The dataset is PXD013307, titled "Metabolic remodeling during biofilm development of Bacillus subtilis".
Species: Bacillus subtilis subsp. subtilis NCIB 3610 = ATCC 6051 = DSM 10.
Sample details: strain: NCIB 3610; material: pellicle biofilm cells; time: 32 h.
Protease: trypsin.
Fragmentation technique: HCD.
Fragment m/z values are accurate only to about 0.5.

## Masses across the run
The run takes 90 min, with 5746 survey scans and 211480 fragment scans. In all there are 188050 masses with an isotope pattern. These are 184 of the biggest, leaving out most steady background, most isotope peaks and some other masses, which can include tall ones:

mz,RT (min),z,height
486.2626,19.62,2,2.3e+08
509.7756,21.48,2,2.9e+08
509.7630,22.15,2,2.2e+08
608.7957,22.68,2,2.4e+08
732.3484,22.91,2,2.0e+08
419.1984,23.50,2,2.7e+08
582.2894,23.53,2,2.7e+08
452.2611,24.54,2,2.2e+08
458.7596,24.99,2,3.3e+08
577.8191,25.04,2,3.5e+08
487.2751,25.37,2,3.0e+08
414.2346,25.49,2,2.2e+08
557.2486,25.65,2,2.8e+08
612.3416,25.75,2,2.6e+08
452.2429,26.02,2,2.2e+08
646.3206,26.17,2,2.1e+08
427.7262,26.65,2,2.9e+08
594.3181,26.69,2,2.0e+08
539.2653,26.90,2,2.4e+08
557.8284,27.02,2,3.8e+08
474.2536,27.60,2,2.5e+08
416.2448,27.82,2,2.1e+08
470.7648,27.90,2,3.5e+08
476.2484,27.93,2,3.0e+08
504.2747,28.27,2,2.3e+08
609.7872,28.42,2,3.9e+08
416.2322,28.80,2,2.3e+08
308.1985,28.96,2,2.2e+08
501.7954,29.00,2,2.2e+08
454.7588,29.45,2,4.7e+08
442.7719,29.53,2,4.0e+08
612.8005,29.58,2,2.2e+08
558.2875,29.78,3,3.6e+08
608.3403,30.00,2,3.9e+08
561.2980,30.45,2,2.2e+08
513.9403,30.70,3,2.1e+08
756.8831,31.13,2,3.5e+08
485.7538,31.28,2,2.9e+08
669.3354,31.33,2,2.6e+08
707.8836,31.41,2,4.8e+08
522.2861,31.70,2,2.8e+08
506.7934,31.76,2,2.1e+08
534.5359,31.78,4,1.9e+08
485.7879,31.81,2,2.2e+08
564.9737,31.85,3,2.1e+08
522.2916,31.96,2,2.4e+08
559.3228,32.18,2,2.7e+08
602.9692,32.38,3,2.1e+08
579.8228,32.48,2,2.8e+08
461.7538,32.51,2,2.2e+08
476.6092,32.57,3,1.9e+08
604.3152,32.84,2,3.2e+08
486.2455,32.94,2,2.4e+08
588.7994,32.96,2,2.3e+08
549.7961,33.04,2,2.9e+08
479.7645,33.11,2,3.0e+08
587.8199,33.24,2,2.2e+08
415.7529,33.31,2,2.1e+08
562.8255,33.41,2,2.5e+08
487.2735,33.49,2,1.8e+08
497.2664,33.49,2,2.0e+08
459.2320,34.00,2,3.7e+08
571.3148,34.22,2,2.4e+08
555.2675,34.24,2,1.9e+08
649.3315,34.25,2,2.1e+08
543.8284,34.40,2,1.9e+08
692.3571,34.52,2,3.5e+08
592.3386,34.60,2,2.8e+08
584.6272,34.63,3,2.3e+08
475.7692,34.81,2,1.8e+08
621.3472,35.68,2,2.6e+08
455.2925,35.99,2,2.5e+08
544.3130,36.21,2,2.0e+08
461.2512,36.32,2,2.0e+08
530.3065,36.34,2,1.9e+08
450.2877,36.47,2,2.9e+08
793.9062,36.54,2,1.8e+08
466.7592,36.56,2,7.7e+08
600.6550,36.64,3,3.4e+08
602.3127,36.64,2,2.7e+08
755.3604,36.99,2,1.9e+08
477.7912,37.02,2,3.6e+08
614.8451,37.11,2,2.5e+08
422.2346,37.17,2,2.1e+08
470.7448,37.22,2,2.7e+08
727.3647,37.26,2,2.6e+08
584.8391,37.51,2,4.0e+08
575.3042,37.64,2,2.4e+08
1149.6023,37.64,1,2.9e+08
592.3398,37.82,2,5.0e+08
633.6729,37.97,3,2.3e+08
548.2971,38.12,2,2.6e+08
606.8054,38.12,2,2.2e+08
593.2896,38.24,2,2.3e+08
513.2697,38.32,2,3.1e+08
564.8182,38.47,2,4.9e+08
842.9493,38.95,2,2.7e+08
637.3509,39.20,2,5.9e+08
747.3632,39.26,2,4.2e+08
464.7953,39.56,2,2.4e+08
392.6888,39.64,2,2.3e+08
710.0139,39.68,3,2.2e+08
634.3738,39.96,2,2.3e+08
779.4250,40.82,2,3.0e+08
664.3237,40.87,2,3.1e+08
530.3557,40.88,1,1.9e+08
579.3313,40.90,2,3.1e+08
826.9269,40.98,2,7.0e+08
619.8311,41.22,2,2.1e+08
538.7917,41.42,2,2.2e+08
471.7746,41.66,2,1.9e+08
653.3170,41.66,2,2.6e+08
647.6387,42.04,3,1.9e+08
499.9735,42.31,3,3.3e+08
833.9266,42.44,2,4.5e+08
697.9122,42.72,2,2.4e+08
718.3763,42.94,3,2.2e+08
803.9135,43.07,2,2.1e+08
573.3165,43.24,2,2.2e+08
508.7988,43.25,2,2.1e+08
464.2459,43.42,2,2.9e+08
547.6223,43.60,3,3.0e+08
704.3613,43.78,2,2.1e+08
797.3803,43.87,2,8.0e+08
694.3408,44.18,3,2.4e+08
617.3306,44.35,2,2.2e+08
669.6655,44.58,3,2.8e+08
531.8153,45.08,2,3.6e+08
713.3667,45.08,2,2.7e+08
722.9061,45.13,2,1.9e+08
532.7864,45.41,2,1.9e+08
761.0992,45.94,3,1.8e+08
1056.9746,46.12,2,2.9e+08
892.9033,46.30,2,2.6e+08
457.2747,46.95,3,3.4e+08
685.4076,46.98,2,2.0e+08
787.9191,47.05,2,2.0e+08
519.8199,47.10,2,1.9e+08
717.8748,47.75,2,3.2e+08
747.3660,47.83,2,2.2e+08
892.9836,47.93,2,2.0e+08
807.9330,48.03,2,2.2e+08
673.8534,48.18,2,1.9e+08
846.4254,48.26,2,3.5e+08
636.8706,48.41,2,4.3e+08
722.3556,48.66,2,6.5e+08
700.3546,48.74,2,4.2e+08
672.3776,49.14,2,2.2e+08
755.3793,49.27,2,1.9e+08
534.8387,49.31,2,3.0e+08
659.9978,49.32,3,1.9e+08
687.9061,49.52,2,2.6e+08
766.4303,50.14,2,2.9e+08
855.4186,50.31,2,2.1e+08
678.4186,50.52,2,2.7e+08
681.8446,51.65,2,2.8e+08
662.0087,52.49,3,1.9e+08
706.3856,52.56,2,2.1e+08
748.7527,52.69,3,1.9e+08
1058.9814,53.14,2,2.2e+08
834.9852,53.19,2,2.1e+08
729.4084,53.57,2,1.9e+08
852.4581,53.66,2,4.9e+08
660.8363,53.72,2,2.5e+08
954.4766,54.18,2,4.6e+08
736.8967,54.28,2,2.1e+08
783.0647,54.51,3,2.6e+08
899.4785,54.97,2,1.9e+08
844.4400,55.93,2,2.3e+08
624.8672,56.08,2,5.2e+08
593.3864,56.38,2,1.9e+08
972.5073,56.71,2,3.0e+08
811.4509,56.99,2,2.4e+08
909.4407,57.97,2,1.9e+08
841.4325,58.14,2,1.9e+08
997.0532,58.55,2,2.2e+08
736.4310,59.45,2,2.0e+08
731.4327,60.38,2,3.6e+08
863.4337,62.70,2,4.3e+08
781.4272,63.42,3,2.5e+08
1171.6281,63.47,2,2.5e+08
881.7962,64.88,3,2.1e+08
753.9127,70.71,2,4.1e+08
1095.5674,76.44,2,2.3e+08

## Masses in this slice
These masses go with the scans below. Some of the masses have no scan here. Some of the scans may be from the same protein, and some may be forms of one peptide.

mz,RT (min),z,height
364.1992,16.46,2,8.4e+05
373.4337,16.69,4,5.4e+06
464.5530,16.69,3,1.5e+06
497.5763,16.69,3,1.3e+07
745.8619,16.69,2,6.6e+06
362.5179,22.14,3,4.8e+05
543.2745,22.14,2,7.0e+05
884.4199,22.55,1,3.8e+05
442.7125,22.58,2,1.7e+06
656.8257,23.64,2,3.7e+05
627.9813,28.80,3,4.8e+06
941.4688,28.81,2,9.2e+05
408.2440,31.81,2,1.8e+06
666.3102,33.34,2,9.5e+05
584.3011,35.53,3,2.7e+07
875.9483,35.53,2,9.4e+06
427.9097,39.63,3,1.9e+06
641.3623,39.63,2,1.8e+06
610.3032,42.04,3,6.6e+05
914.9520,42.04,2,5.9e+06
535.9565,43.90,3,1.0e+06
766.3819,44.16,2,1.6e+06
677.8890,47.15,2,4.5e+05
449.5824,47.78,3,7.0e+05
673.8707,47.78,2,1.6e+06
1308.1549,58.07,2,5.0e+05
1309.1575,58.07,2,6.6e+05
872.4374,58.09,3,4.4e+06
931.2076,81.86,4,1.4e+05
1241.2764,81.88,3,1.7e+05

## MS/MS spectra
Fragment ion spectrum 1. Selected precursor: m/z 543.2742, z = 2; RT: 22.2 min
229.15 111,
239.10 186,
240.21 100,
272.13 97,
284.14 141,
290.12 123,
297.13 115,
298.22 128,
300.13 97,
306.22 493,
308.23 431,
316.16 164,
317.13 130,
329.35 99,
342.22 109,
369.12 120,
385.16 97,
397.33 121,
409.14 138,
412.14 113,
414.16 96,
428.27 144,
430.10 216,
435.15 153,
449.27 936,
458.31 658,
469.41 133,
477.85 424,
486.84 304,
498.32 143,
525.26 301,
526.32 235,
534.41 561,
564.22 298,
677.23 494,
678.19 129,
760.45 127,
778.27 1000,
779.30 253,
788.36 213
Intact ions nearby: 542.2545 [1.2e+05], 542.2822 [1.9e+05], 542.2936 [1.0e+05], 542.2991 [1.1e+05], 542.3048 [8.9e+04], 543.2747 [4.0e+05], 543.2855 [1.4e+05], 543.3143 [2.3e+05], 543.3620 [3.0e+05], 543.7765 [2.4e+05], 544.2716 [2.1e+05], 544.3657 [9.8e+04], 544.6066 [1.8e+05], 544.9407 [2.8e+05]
What each peak is: [(306.22, "y2 +MR"), (435.15, "y3 +E"), (564.22, "y4 +E"), (677.23, "y5 +I"), (778.27, "y6 +T"), (458.31, "y7^2 +H"), (486.84, "y8^2 +G"), (308.23, "b3 +LGH"), (409.14, "b4 +T"), (290.12, "b3-18"), (534.41, "precursor-18^2"), (678.19, "y5 iso1"), (779.30, "y6 iso1")]
Likeliest peptide: LGHTIEEMR - 0.99

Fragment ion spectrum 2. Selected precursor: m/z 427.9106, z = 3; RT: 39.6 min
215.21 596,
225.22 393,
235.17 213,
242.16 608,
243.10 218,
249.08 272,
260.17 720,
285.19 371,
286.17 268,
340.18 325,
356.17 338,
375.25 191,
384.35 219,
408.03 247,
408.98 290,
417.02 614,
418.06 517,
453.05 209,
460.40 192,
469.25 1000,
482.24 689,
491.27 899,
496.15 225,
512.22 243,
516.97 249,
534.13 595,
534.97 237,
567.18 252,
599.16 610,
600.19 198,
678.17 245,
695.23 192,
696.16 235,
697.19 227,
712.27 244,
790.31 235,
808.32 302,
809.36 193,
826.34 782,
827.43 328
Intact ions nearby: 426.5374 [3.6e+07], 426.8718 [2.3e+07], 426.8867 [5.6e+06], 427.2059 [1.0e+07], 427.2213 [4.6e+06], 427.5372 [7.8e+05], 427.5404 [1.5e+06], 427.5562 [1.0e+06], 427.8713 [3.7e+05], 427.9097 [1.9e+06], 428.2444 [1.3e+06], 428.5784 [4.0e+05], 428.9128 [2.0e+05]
What each peak is: [(260.17, "y2 +LK"), (375.25, "y3 +D"), (512.22, "y4 +H"), (599.16, "y5 +S"), (712.27, "y6 +I"), (826.34, "y7 +N"), (534.13, "y9^2 +LQ"), (215.21, "b2 +TL"), (242.16, "y2-18"), (600.19, "y5 iso1"), (827.43, "y7 iso1")]
Likeliest peptide: TLLQNISHDLK - 0.99

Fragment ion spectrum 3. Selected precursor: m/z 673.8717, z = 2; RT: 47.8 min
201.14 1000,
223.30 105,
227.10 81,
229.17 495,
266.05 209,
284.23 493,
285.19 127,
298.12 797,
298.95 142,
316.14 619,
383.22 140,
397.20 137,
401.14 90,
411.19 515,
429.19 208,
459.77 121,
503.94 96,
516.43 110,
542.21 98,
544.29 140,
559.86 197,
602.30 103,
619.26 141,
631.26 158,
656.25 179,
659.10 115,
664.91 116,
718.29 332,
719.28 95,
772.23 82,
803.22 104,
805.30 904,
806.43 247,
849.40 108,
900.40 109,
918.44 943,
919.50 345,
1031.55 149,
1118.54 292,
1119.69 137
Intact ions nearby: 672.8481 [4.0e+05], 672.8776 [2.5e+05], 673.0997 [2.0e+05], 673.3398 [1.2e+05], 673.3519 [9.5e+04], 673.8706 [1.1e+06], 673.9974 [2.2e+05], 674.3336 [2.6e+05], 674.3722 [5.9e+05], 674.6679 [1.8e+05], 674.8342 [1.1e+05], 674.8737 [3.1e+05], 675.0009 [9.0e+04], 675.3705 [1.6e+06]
What each peak is: [(284.23, "y2 +HK"), (397.20, "y3 +I"), (544.29, "y4 +F"), (631.26, "y5 +S"), (718.29, "y6 +S"), (805.30, "y7 +S"), (918.44, "y8 +L"), (459.77, "y8^2"), (1031.55, "y9 +I"), (516.43, "y9^2"), (1118.54, "y10 +S"), (559.86, "y10^2"), (229.17, "b2 +DL"), (316.14, "b3 +S"), (429.19, "b4 +I"), (542.21, "b5 +L"), (803.22, "b8 +SSS"), (266.05, "y2-18"), (900.40, "y8-18"), (298.12, "b3-18"), (411.19, "b4-18"), (201.14, "a2"), (401.14, "a4"), (664.91, "precursor-18^2"), (719.28, "y6 iso1"), (806.43, "y7 iso1"), (919.50, "y8 iso1"), (1119.69, "y10 iso1")]
Likeliest peptide: DLSILSSSFIHK - 0.99

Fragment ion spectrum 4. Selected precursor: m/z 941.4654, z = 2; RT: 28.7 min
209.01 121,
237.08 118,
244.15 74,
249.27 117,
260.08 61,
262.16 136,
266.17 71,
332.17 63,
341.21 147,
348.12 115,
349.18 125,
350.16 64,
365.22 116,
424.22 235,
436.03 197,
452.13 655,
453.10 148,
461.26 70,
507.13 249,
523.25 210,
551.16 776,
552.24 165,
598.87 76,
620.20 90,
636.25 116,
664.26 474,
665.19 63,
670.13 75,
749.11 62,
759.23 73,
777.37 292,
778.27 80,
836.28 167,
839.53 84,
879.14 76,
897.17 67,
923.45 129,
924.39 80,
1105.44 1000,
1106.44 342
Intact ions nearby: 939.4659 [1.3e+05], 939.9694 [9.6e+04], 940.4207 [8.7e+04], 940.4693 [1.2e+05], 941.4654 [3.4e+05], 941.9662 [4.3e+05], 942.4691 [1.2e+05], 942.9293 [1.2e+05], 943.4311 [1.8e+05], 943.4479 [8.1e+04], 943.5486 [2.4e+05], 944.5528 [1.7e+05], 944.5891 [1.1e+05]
What each peak is: [(262.16, "y2 +DK"), (349.18, "y3 +S"), (436.03, "y4 +S"), (507.13, "y5 +A"), (879.14, "y8 +NEE"), (1105.44, "y10 +PE"), (452.13, "b4"), (551.16, "b5 +V"), (664.26, "b6 +L"), (777.37, "b7 +L"), (244.15, "y2-18"), (332.17, "y3-17"), (839.53, "y15-18^2"), (759.23, "b7-18"), (424.22, "a4"), (523.25, "a5"), (636.25, "y6 or a6"), (453.10, "b4 iso1"), (552.24, "b5 iso1"), (665.19, "b6 iso1"), (778.27, "b7 iso1"), (1106.44, "y10 iso1")]
Likeliest peptide: SVQHVLLPENEEASSDK - 0.99

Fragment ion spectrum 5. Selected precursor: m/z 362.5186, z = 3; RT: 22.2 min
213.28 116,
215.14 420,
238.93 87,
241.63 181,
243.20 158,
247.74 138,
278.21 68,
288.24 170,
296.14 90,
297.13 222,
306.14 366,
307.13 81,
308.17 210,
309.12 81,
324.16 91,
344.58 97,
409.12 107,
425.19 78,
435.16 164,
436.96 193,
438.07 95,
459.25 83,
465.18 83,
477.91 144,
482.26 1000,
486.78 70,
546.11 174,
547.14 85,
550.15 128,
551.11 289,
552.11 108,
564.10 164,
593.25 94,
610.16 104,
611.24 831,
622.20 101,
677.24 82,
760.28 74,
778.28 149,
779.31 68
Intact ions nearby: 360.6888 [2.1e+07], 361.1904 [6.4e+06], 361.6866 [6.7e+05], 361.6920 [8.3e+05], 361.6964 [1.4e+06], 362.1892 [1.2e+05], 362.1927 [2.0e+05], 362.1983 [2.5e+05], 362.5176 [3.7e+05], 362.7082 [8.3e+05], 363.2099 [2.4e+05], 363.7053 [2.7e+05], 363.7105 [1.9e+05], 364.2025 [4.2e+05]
The same neutral mass as scan 1, in a different charge state and at about the same time. Recurring here: scan 1's b3, b4, y2, y3, y4, y5, y6 and y8^2.
What each peak is: [(306.14, "y2 +MR"), (435.16, "y3 +E"), (564.10, "y4 +E"), (677.24, "y5 +I"), (778.28, "y6 +T"), (486.78, "y8^2 +GH"), (308.17, "b3 +LGH"), (409.12, "b4 +T"), (760.28, "y6-18"), (779.31, "y6 iso1")]
Likeliest peptide: LGHTIEEMR - 0.99

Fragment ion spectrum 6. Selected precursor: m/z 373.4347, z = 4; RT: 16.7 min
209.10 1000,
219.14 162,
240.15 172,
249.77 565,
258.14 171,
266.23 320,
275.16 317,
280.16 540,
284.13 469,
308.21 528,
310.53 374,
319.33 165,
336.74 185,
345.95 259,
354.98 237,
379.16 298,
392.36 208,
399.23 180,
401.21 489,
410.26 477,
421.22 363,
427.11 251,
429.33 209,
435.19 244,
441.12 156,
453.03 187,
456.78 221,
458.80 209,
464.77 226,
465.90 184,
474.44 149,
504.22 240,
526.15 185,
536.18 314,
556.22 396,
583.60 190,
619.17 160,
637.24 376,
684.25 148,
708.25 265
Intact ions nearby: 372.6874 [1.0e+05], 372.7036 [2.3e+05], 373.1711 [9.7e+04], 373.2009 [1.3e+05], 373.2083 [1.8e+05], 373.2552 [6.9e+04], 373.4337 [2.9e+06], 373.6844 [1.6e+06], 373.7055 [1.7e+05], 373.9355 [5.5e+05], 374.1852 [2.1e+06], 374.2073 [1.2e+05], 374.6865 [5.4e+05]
What each peak is: [(284.13, "y2 +HK"), (421.22, "y3 +H"), (536.18, "y4 +D"), (637.24, "y5 +T"), (708.25, "y6 +A"), (354.98, "y6^2"), (441.12, "y11^3"), (464.77, "y12^3 +A"), (308.21, "b3 +VAH"), (379.16, "b4 +A"), (526.15, "b5 +F"), (392.36, "b7^2 +EQ"), (280.16, "a3"), (319.33, "y5^2 or b6-18^2")]
Likeliest peptide: VAHAFEQATDHHK - 0.99

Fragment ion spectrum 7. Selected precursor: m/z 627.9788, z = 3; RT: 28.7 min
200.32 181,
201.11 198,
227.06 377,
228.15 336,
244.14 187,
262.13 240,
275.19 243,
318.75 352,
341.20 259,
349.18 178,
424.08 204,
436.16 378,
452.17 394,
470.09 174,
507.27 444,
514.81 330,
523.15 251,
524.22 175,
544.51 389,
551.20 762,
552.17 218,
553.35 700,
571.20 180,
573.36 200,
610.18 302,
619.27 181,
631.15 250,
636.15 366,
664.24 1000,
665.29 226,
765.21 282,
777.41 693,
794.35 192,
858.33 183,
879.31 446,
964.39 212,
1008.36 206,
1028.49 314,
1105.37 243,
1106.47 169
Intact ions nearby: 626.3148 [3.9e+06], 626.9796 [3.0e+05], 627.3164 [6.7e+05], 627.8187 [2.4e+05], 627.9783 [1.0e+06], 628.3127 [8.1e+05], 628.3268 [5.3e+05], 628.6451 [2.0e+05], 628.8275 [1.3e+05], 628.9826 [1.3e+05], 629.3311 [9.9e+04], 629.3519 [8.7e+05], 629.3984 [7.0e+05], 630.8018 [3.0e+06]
Same neutral mass as scan 4, at another charge and at about the same time. Shared peaks include scan 4's b6, b7, y2, y3, y4, y5, y8 and y10.
What each peak is: [(262.13, "y2 +DK"), (349.18, "y3 +S"), (436.16, "y4 +S"), (507.27, "y5 +A"), (636.15, "y6 +E"), (318.75, "y6^2"), (765.21, "y7 +E"), (879.31, "y8 +N"), (1008.36, "y9 +E"), (1105.37, "y10 +P"), (553.35, "y10^2"), (610.18, "y11^2 +L"), (452.17, "b4"), (227.06, "b4^2"), (551.20, "b5 +V"), (664.24, "b6 +L"), (777.41, "b7 +L"), (244.14, "y2-18"), (619.27, "y6-17"), (523.15, "y14^3 or a5"), (552.17, "b5 iso1"), (665.29, "b6 iso1"), (1106.47, "y10 iso1")]
Likeliest peptide: SVQHVLLPENEEASSDK - 0.99

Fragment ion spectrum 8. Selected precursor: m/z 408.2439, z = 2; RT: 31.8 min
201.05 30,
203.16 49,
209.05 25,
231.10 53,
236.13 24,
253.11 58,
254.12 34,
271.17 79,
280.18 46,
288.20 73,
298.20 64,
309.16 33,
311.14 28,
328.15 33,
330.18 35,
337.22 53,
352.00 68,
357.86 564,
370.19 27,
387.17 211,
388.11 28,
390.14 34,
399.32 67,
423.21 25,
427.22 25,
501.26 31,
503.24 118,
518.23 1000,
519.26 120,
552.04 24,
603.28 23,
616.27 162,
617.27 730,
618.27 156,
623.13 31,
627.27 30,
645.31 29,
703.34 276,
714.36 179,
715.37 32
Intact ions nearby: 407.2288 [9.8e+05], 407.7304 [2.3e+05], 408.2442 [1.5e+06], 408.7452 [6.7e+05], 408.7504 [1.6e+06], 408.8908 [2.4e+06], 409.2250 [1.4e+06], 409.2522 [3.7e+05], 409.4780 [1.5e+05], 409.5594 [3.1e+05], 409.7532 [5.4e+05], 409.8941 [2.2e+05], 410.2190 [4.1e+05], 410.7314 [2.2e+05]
What each peak is: [(288.20, "y2 +IR"), (387.17, "y3 +V"), (518.23, "y4 +M"), (617.27, "y5 +V"), (309.16, "y5^2"), (714.36, "y6 +P"), (357.86, "y6^2"), (298.20, "b3 +TPV"), (271.17, "y2-17"), (370.19, "y3-17"), (501.26, "y4-17"), (280.18, "b3-18"), (388.11, "y3 iso1"), (519.26, "y4 iso1"), (618.27, "y5 iso1"), (715.37, "y6 iso1")]
Likeliest peptide: TPVMVIR - 0.95

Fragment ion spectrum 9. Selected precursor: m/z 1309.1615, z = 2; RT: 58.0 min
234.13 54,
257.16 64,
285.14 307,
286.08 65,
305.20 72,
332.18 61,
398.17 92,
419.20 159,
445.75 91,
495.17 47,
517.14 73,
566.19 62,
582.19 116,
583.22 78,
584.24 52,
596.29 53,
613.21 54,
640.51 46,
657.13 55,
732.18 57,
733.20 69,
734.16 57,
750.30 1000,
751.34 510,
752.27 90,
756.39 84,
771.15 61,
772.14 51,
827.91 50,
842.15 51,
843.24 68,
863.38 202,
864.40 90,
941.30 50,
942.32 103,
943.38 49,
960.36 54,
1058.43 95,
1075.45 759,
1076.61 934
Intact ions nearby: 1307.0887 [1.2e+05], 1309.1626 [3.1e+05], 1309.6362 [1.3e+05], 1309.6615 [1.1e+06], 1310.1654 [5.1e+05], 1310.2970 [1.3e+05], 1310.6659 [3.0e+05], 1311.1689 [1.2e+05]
What each peak is: [(234.13, "y2 +SK"), (305.20, "y3 +A"), (419.20, "y4 +N"), (582.19, "y5 +Y"), (750.30, "y7 +PA"), (863.38, "y8 +I"), (1075.45, "y10 +PD"), (285.14, "b3 +GNI"), (398.17, "b4 +I"), (613.21, "b6 +NT"), (733.20, "y7-17"), (960.36, "y9-18"), (1058.43, "y10-17"), (495.17, "b5-17"), (596.29, "b6-17"), (756.39, "b7-17"), (843.24, "b8-17"), (941.30, "b9-18"), (942.32, "b9-17"), (257.16, "a3"), (751.34, "y7 iso1"), (864.40, "y8 iso1"), (943.38, "b9-17 iso1")]
Likeliest peptide: GNIINTC(cam)SVGGLVAWPDIPAYNASK - 0.90

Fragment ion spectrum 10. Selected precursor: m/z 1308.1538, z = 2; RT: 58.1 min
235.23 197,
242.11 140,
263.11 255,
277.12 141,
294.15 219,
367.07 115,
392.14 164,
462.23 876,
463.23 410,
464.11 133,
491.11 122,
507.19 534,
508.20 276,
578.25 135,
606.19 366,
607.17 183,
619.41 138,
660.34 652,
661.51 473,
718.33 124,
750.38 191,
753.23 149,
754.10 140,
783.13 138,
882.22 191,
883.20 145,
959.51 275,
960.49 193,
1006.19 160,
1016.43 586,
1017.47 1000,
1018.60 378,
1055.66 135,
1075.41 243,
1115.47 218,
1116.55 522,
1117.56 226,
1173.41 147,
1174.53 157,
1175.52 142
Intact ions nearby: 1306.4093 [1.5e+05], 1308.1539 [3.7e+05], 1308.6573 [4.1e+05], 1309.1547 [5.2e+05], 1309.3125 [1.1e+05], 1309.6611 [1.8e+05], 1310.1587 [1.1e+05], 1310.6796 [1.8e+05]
What each peak is: [(294.15, "y2 +FK"), (462.23, "y4 +PA"), (660.34, "y6 +PT"), (959.51, "y9 +PTT"), (1016.43, "y10 +G"), (1115.47, "y11 +V"), (263.11, "b2 +DF"), (392.14, "b3 +E"), (507.19, "b4 +D"), (606.19, "b5 +V"), (753.23, "b6 +F"), (882.22, "b7 +E"), (1173.41, "b9 +KY"), (277.12, "y2-17"), (235.23, "a2"), (578.25, "a5"), (607.17, "b5 iso1"), (960.49, "y9 iso1")]
Likeliest peptide: DFEDVFEKYDVIVGPTTPTPAFK - 0.99

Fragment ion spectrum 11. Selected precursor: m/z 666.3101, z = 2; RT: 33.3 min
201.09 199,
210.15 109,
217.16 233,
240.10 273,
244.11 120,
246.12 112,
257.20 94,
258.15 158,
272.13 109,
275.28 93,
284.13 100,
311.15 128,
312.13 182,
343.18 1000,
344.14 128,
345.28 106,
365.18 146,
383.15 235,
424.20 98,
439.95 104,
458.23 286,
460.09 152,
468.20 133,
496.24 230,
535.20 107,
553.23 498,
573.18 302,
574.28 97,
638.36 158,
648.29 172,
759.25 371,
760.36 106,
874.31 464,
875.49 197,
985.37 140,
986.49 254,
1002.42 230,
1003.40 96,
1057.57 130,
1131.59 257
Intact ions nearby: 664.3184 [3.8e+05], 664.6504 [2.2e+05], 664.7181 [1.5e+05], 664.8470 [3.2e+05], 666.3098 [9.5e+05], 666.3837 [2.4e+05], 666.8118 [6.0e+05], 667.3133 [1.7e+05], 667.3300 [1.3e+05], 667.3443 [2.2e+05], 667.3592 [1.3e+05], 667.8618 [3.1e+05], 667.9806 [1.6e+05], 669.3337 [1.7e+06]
What each peak is: [(246.12, "y2 +VK"), (343.18, "y3 +P"), (874.31, "y7"), (1002.42, "y8 +Q"), (1131.59, "y9 +E"), (201.09, "b2 +IS"), (985.37, "y8-17"), (312.13, "b3-18"), (458.23, "y4 or b4"), (573.18, "y5 or b5"), (759.25, "y6 or b6"), (875.49, "y7 iso1"), (1003.40, "y8 iso1")]
Likeliest peptide: ISEQDWDDPVK - 0.99

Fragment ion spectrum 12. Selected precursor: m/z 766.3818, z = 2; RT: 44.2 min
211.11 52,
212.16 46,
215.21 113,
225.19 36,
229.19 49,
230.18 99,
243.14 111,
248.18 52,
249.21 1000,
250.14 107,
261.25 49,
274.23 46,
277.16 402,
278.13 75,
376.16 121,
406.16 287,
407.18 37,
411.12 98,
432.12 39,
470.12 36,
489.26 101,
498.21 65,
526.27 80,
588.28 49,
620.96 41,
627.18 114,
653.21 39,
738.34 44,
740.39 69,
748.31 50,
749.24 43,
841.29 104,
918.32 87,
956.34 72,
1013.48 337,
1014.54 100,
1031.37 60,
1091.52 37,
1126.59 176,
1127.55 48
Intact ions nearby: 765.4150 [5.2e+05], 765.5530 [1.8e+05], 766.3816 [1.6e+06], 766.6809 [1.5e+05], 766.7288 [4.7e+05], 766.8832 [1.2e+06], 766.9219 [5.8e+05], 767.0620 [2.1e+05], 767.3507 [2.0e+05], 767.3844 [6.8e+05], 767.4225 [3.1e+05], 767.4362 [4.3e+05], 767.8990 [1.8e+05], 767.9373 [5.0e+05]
What each peak is: [(248.18, "y2 +TK"), (411.12, "y3 +Y"), (526.27, "y4 +D"), (627.18, "y5 +T"), (740.39, "y6 +L"), (841.29, "y7 +T"), (956.34, "y8 +D"), (1013.48, "y9 +G"), (1126.59, "y10 +I"), (277.16, "b2 +YI"), (406.16, "b3 +E"), (230.18, "y2-18"), (498.21, "y9-18^2"), (249.21, "a2"), (407.18, "b3 iso1"), (1014.54, "y9 iso1"), (1127.55, "y10 iso1")]
Likeliest peptide: YIEIGDTLTDYTK - 0.99

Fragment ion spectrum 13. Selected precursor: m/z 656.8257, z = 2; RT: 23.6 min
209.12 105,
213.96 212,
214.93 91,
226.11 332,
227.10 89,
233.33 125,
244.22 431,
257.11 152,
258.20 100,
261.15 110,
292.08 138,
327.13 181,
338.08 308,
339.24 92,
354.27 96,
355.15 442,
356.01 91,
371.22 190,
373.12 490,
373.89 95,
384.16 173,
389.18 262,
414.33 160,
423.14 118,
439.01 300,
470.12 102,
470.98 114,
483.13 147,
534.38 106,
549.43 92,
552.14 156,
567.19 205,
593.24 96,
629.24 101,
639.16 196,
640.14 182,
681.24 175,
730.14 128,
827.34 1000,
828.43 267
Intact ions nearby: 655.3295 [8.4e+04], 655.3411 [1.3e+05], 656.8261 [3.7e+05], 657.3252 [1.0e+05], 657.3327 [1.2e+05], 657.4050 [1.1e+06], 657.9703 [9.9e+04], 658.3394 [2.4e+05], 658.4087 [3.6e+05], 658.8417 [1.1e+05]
What each peak is: [(439.01, "y3 +YEK"), (567.19, "y4 +K"), (730.14, "y5 +Y"), (827.34, "y6 +P"), (414.33, "y6^2"), (244.22, "b2 +EN"), (373.12, "b3 +E"), (226.11, "b2-18"), (355.15, "b3-18"), (828.43, "y6 iso1")]
Likeliest peptide: ENEIPYKYEK - 0.99

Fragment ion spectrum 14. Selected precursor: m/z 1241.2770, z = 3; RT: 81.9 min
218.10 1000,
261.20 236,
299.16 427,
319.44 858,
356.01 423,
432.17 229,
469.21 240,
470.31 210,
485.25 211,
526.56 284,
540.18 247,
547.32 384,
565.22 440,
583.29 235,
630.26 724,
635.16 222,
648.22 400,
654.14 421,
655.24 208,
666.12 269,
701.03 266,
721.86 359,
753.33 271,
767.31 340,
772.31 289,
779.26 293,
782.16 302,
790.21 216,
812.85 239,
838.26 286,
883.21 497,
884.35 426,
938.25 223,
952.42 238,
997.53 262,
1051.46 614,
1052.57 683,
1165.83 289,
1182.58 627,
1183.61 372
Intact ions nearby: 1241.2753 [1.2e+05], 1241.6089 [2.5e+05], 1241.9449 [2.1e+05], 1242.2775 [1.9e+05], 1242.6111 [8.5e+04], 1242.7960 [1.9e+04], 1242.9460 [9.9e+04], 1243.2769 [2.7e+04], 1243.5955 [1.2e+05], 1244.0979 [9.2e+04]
What each peak is: [(218.10, "y2 +AQ"), (782.16, "y8"), (883.21, "y9 +T"), (299.16, "b3 +LGK"), (654.14, "b6 +PEE"), (767.31, "b7 +I"), (838.26, "b8 +A"), (952.42, "b9 +N"), (1051.46, "b10 +V"), (526.56, "b10^2"), (1182.58, "b11 +M"), (648.22, "b12^2 +L"), (721.86, "b13^2 +F"), (655.24, "b6 iso1"), (1183.61, "b11 iso1")]
Likeliest peptide: LGKPEEIANVMLFLASDLSSYMTGSAITADGGYTAQ - 0.90

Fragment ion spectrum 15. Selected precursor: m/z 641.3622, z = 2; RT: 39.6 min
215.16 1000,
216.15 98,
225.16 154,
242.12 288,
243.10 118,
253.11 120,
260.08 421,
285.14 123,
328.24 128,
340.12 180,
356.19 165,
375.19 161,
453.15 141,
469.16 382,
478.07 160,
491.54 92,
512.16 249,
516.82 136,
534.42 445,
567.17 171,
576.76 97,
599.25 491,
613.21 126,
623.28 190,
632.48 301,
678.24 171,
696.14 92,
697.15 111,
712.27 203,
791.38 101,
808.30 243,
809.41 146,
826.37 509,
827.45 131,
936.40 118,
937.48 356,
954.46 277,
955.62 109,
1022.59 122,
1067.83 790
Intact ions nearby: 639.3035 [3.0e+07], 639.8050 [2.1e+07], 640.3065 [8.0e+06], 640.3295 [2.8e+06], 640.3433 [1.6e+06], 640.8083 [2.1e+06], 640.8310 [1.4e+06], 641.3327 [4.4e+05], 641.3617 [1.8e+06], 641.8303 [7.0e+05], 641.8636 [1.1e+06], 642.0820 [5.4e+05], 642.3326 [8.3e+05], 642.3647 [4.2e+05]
The same neutral mass as scan 2, in a different charge state and at about the same time. Recurring here: scan 2's b2, y2, y3, y4, y5, y6, y7 and y9^2.
What each peak is: [(260.08, "y2 +LK"), (375.19, "y3 +D"), (512.16, "y4 +H"), (599.25, "y5 +S"), (712.27, "y6 +I"), (826.37, "y7 +N"), (954.46, "y8 +Q"), (1067.83, "y9 +L"), (534.42, "y9^2"), (215.16, "b2 +TL"), (328.24, "b3 +L"), (1022.59, "b9"), (242.12, "y2-18"), (808.30, "y7-18"), (936.40, "y8-18"), (632.48, "precursor-18^2"), (809.41, "y7-18 iso1"), (827.45, "y7 iso1"), (955.62, "y8 iso1")]
Likeliest peptide: TLLQNISHDLK - 0.99

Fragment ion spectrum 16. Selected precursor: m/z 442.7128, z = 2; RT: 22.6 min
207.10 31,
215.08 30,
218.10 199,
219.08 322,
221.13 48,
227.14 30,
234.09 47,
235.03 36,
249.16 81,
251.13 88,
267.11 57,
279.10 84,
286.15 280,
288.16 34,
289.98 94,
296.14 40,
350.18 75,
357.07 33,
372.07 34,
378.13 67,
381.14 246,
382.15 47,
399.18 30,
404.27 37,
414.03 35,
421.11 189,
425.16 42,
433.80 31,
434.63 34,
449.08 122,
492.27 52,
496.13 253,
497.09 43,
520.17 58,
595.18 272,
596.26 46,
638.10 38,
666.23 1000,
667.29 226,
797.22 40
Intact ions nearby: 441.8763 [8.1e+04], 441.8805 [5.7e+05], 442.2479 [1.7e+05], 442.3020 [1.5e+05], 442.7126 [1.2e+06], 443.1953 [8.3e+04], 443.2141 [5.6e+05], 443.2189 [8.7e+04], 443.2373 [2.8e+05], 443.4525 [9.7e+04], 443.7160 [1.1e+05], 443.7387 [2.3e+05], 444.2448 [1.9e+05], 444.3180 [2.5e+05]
What each peak is: [(218.10, "y2 +AK"), (381.14, "y3 +Y"), (496.13, "y4 +D"), (595.18, "y5 +V"), (666.23, "y6 +A"), (797.22, "y7 +M"), (399.18, "y7^2"), (219.08, "b2 +SM"), (289.98, "b3 +A"), (433.80, "precursor-18^2"), (382.15, "y3 iso1"), (497.09, "y4 iso1"), (596.26, "y5 iso1")]
Likeliest peptide: SMAVDYAK - 0.99

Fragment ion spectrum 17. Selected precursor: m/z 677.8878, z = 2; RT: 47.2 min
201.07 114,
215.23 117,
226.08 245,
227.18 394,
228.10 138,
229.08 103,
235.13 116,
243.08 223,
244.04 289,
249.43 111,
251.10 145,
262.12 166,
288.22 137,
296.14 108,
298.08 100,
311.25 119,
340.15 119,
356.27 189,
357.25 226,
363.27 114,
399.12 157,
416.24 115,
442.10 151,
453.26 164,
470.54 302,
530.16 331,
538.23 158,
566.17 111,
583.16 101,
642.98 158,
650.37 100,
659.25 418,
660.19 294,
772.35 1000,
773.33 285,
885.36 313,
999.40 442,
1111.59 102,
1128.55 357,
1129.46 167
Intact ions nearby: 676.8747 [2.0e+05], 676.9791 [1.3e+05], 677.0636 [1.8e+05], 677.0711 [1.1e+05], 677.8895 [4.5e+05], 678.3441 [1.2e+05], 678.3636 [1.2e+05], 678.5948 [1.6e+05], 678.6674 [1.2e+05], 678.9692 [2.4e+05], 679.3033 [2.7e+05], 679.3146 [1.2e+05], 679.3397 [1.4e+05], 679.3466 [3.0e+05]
What each peak is: [(288.22, "y2 +IR"), (416.24, "y3 +Q"), (530.16, "y4 +N"), (659.25, "y5 +E"), (772.35, "y6 +L"), (885.36, "y7 +I"), (999.40, "y8 +N"), (1128.55, "y9 +E"), (227.18, "b2 +LL"), (356.27, "b3 +E"), (583.16, "b5 +NI"), (399.12, "y3-17"), (1111.59, "y9-17"), (453.26, "b4-17"), (566.17, "b5-17"), (442.10, "a4"), (773.33, "y6 iso1"), (1129.46, "y9 iso1")]
Likeliest peptide: LLENILENQIR - 0.99

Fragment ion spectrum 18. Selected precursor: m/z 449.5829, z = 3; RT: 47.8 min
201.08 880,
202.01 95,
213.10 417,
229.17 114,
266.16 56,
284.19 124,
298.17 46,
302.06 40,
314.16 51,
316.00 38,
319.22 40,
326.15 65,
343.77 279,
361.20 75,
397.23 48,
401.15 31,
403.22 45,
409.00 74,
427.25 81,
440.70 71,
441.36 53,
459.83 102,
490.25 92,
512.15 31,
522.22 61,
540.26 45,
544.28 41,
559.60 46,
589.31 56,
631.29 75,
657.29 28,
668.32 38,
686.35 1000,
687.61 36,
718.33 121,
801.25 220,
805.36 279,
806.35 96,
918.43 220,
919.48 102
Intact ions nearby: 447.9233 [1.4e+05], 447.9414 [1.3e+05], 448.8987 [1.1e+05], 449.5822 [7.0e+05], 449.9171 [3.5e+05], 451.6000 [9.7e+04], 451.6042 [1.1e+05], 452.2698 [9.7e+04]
Same neutral mass as scan 3, at another charge and at about the same time. Recurring here: scan 3's y2, y3, y4, y5, y6, y7, y8 and y8^2.
What each peak is: [(284.19, "y2 +HK"), (397.23, "y3 +I"), (544.28, "y4 +F"), (631.29, "y5 +S"), (718.33, "y6 +S"), (805.36, "y7 +S"), (403.22, "y7^2"), (918.43, "y8 +L"), (459.83, "y8^2"), (229.17, "b2 +DL"), (266.16, "y2-18"), (298.17, "b3-18"), (201.08, "a2"), (401.15, "a4"), (806.35, "y7 iso1"), (919.48, "y8 iso1")]
Likeliest peptide: DLSILSSSFIHK - 0.99

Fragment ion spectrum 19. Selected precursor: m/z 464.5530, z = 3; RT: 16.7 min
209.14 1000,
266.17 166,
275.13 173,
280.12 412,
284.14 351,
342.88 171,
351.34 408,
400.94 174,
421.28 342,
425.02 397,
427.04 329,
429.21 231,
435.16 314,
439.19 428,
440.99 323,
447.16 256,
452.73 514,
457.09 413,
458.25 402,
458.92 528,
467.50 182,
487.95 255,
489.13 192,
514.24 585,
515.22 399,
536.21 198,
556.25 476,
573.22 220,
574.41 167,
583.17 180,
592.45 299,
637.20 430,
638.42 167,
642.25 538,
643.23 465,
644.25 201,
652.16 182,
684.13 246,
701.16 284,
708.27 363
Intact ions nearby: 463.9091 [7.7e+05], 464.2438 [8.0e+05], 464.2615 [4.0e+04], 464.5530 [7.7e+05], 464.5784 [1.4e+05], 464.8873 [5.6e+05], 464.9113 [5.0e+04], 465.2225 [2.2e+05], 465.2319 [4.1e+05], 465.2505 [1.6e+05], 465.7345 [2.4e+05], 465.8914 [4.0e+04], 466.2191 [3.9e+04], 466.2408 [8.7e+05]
Relative to scan 6, the neutral mass is about 99.07 Da lighter. The two peak together, so the shorter may have broken off the longer in the ion source. The peaks in common include that scan's y2, y3, y4, y5, y6 and y11^3. Shifted by that mass, divided by the ion's charge: that scan's b3 to 209.14 (b2 here), b4 to 280.12 (b3 here), b5 to 427.04 (b4 here), b7^2 to 342.88 (b6^2 here).
What each peak is: [(284.14, "y2 +HK"), (421.28, "y3 +H"), (536.21, "y4 +D"), (637.20, "y5 +T"), (708.27, "y6 +A"), (592.45, "y10^2"), (440.99, "y11^3 +H"), (209.14, "b2 +AH"), (280.12, "b3 +A"), (427.04, "b4 +F"), (556.25, "b5 +E"), (684.13, "b6 +Q"), (342.88, "b6^2"), (266.17, "y2-18"), (458.92, "precursor-18^3")]
Likeliest peptide: AHAFEQATDHHK - 0.99

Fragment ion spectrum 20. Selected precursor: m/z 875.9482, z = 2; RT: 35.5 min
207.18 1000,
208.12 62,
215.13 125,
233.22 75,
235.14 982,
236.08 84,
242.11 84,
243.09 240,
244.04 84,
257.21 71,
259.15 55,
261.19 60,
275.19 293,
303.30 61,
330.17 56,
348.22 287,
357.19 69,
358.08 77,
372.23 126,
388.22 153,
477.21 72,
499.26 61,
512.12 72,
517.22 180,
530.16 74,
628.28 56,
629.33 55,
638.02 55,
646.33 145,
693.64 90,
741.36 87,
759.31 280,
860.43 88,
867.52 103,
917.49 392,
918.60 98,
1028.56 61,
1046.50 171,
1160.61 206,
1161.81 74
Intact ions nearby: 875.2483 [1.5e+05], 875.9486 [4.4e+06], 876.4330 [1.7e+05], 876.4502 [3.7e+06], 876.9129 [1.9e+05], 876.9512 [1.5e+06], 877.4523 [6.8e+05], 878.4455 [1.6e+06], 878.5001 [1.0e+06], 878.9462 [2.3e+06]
What each peak is: [(275.19, "y2 +KK"), (388.22, "y3 +I"), (517.22, "y4 +E"), (646.33, "y5 +E"), (860.43, "y7 +TL"), (917.49, "y8 +G"), (1046.50, "y9 +E"), (1160.61, "y10 +N"), (638.02, "y11^2 +N"), (235.14, "b2 +SF"), (348.22, "b3 +L"), (477.21, "b4 +E"), (257.21, "y2-18"), (499.26, "y4-18"), (628.28, "y5-18"), (741.36, "y6-18"), (1028.56, "y9-18"), (330.17, "b3-18"), (207.18, "a2"), (759.31, "y6 or y13^2"), (918.60, "y8 iso1")]
Likeliest peptide: SFLENNEGTLEEIKK - 0.99

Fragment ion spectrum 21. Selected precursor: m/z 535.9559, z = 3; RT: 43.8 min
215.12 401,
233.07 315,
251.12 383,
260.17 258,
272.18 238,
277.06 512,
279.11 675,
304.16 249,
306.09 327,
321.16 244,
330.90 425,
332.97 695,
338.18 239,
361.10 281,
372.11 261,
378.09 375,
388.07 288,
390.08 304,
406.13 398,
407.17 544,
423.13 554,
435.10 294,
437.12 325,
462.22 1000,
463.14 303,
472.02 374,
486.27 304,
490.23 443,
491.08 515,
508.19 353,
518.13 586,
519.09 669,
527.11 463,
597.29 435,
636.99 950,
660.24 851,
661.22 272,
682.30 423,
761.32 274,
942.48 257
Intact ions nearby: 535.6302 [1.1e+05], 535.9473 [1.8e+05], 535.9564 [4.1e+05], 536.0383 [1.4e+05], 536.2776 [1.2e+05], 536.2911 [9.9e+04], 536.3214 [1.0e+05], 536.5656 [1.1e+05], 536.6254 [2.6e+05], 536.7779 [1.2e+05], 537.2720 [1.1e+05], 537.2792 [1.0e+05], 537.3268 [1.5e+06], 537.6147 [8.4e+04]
What each peak is: [(462.22, "y4"), (660.24, "y6 +PT"), (761.32, "y7 +T"), (279.11, "b2 +YD"), (378.09, "b3 +V"), (491.08, "b4 +I"), (423.13, "b8^2"), (942.48, "y9-17"), (361.10, "b3-17"), (251.12, "a2"), (463.14, "y4 iso1"), (661.22, "y6 iso1")]
Likeliest peptide: YDVIVGPTTPTPAFK - 0.90

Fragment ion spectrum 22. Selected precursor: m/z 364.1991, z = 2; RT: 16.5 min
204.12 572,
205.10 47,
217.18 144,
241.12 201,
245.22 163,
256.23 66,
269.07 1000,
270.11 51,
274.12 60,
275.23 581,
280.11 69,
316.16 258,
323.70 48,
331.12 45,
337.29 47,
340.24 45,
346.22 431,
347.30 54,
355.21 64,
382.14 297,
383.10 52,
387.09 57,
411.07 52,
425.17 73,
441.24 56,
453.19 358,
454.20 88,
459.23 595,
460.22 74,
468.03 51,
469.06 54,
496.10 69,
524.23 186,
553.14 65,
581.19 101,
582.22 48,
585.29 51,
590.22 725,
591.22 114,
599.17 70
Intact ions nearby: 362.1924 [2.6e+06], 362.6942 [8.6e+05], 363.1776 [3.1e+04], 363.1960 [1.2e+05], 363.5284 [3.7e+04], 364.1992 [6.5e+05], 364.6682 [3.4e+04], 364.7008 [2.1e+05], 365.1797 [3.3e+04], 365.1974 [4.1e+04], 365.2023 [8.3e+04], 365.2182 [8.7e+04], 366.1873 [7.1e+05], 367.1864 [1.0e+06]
What each peak is: [(204.12, "y2 +GK"), (275.23, "y3 +A"), (346.22, "y4 +A"), (459.23, "y5 +L"), (590.22, "y6 +M"), (269.07, "b2 +HM"), (382.14, "b3 +L"), (453.19, "b4 +A"), (524.23, "b5 +A"), (581.19, "b6 +G"), (441.24, "y5-18"), (241.12, "a2"), (425.17, "a4"), (383.10, "b3 iso1"), (454.20, "b4 iso1"), (460.22, "y5 iso1"), (582.22, "b6 iso1"), (591.22, "y6 iso1")]
Likeliest peptide: HMLAAGK - 0.99

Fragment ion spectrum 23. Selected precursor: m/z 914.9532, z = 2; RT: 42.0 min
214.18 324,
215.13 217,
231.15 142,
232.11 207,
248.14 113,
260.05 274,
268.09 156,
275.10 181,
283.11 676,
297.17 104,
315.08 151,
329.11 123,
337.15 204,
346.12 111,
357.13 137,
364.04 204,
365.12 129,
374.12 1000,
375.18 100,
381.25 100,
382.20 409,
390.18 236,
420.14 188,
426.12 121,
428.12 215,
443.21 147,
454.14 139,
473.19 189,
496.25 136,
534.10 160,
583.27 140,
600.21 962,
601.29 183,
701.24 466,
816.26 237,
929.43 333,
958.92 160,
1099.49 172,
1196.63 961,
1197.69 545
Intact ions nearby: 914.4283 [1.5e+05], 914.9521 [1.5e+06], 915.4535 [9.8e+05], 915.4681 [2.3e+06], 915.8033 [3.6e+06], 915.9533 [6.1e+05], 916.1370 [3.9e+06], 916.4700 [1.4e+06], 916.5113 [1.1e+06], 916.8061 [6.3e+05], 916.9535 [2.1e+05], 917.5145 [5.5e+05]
What each peak is: [(390.18, "y3 +NEK"), (600.21, "y5 +PL"), (701.24, "y6 +T"), (816.26, "y7 +D"), (929.43, "y8 +I"), (1099.49, "y10 +GI"), (1196.63, "y11 +P"), (214.18, "b2 +VN"), (374.12, "b3 +C(cam)"), (473.19, "b4 +V"), (583.27, "y5-17"), (357.13, "b3-17"), (346.12, "a3"), (375.18, "b3 iso1"), (601.29, "y5 iso1"), (1197.69, "y11 iso1")]
Likeliest peptide: VNC(cam)VC(cam)PGIIDTPLNEK - 0.99

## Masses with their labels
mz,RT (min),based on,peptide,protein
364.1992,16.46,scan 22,HMLAAGK,bacC
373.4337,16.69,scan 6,VAHAFEQATDHHK,gatA
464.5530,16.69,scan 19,AHAFEQATDHHK,gatA
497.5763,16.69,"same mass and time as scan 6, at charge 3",VAHAFEQATDHHK,gatA
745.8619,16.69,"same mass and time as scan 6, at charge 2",VAHAFEQATDHHK,gatA
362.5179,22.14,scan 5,LGHTIEEMR,cssS
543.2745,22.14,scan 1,LGHTIEEMR,cssS
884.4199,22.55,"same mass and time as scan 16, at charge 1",SMAVDYAK,bacC
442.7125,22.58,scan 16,SMAVDYAK,bacC
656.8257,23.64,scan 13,ENEIPYKYEK,yvzJ
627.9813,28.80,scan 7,SVQHVLLPENEEASSDK,cssS
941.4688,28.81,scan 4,SVQHVLLPENEEASSDK,cssS
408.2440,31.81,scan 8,TPVMVIR,cssS
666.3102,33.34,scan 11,ISEQDWDDPVK,cssS
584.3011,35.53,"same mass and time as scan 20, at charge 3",SFLENNEGTLEEIKK,bacC
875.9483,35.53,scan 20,SFLENNEGTLEEIKK,bacC
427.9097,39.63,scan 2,TLLQNISHDLK,cssS
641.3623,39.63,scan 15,TLLQNISHDLK,cssS
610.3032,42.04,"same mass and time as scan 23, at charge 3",VNC(cam)VC(cam)PGIIDTPLNEK,bacC
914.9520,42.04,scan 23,VNC(cam)VC(cam)PGIIDTPLNEK,bacC
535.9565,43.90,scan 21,YDVIVGPTTPTPAFK,gatA
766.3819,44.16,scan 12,YIEIGDTLTDYTK,yvzJ
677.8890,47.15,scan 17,LLENILENQIR,cssS
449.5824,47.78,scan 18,DLSILSSSFIHK,cssS
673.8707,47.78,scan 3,DLSILSSSFIHK,cssS
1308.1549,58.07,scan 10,DFEDVFEKYDVIVGPTTPTPAFK,gatA
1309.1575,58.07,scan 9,GNIINTC(cam)SVGGLVAWPDIPAYNASK,bacC
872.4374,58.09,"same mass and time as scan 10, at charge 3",DFEDVFEKYDVIVGPTTPTPAFK,gatA
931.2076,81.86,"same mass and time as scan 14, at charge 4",LGKPEEIANVMLFLASDLSSYMTGSAITADGGYTAQ,bacC
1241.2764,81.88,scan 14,LGKPEEIANVMLFLASDLSSYMTGSAITADGGYTAQ,bacC

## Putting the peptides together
- Scans 1, 2, 3, 4, 5, 7, 8, 11, 15, 17 and 18: 7 peptides of Sensor histidine kinase CssS (cssS, O32193). These scans cover residues 78-106, 203-213, 223-231, 243-260 and 358-368 of its 451 residues.
- Scans 6, 10, 19 and 21: 4 peptides of Glutamyl-tRNA(Gln) amidotransferase subunit A (gatA, O06491). These scans cover residues 388-410 and 468-480 of its 485 residues.
- Scans 9, 14, 16, 20, 22 and 23: 6 peptides of Dihydroanticapsin 7-dehydrogenase (bacC, P39640). These scans cover residues 125-156, 165-172, 177-207 and 218-253 of its 253 residues.
- Scans 12 and 13: 2 peptides of Uncharacterized lipoprotein YvzJ (yvzJ, C0H3R7). These scans cover residues 25-37 and 42-51 of its 69 residues.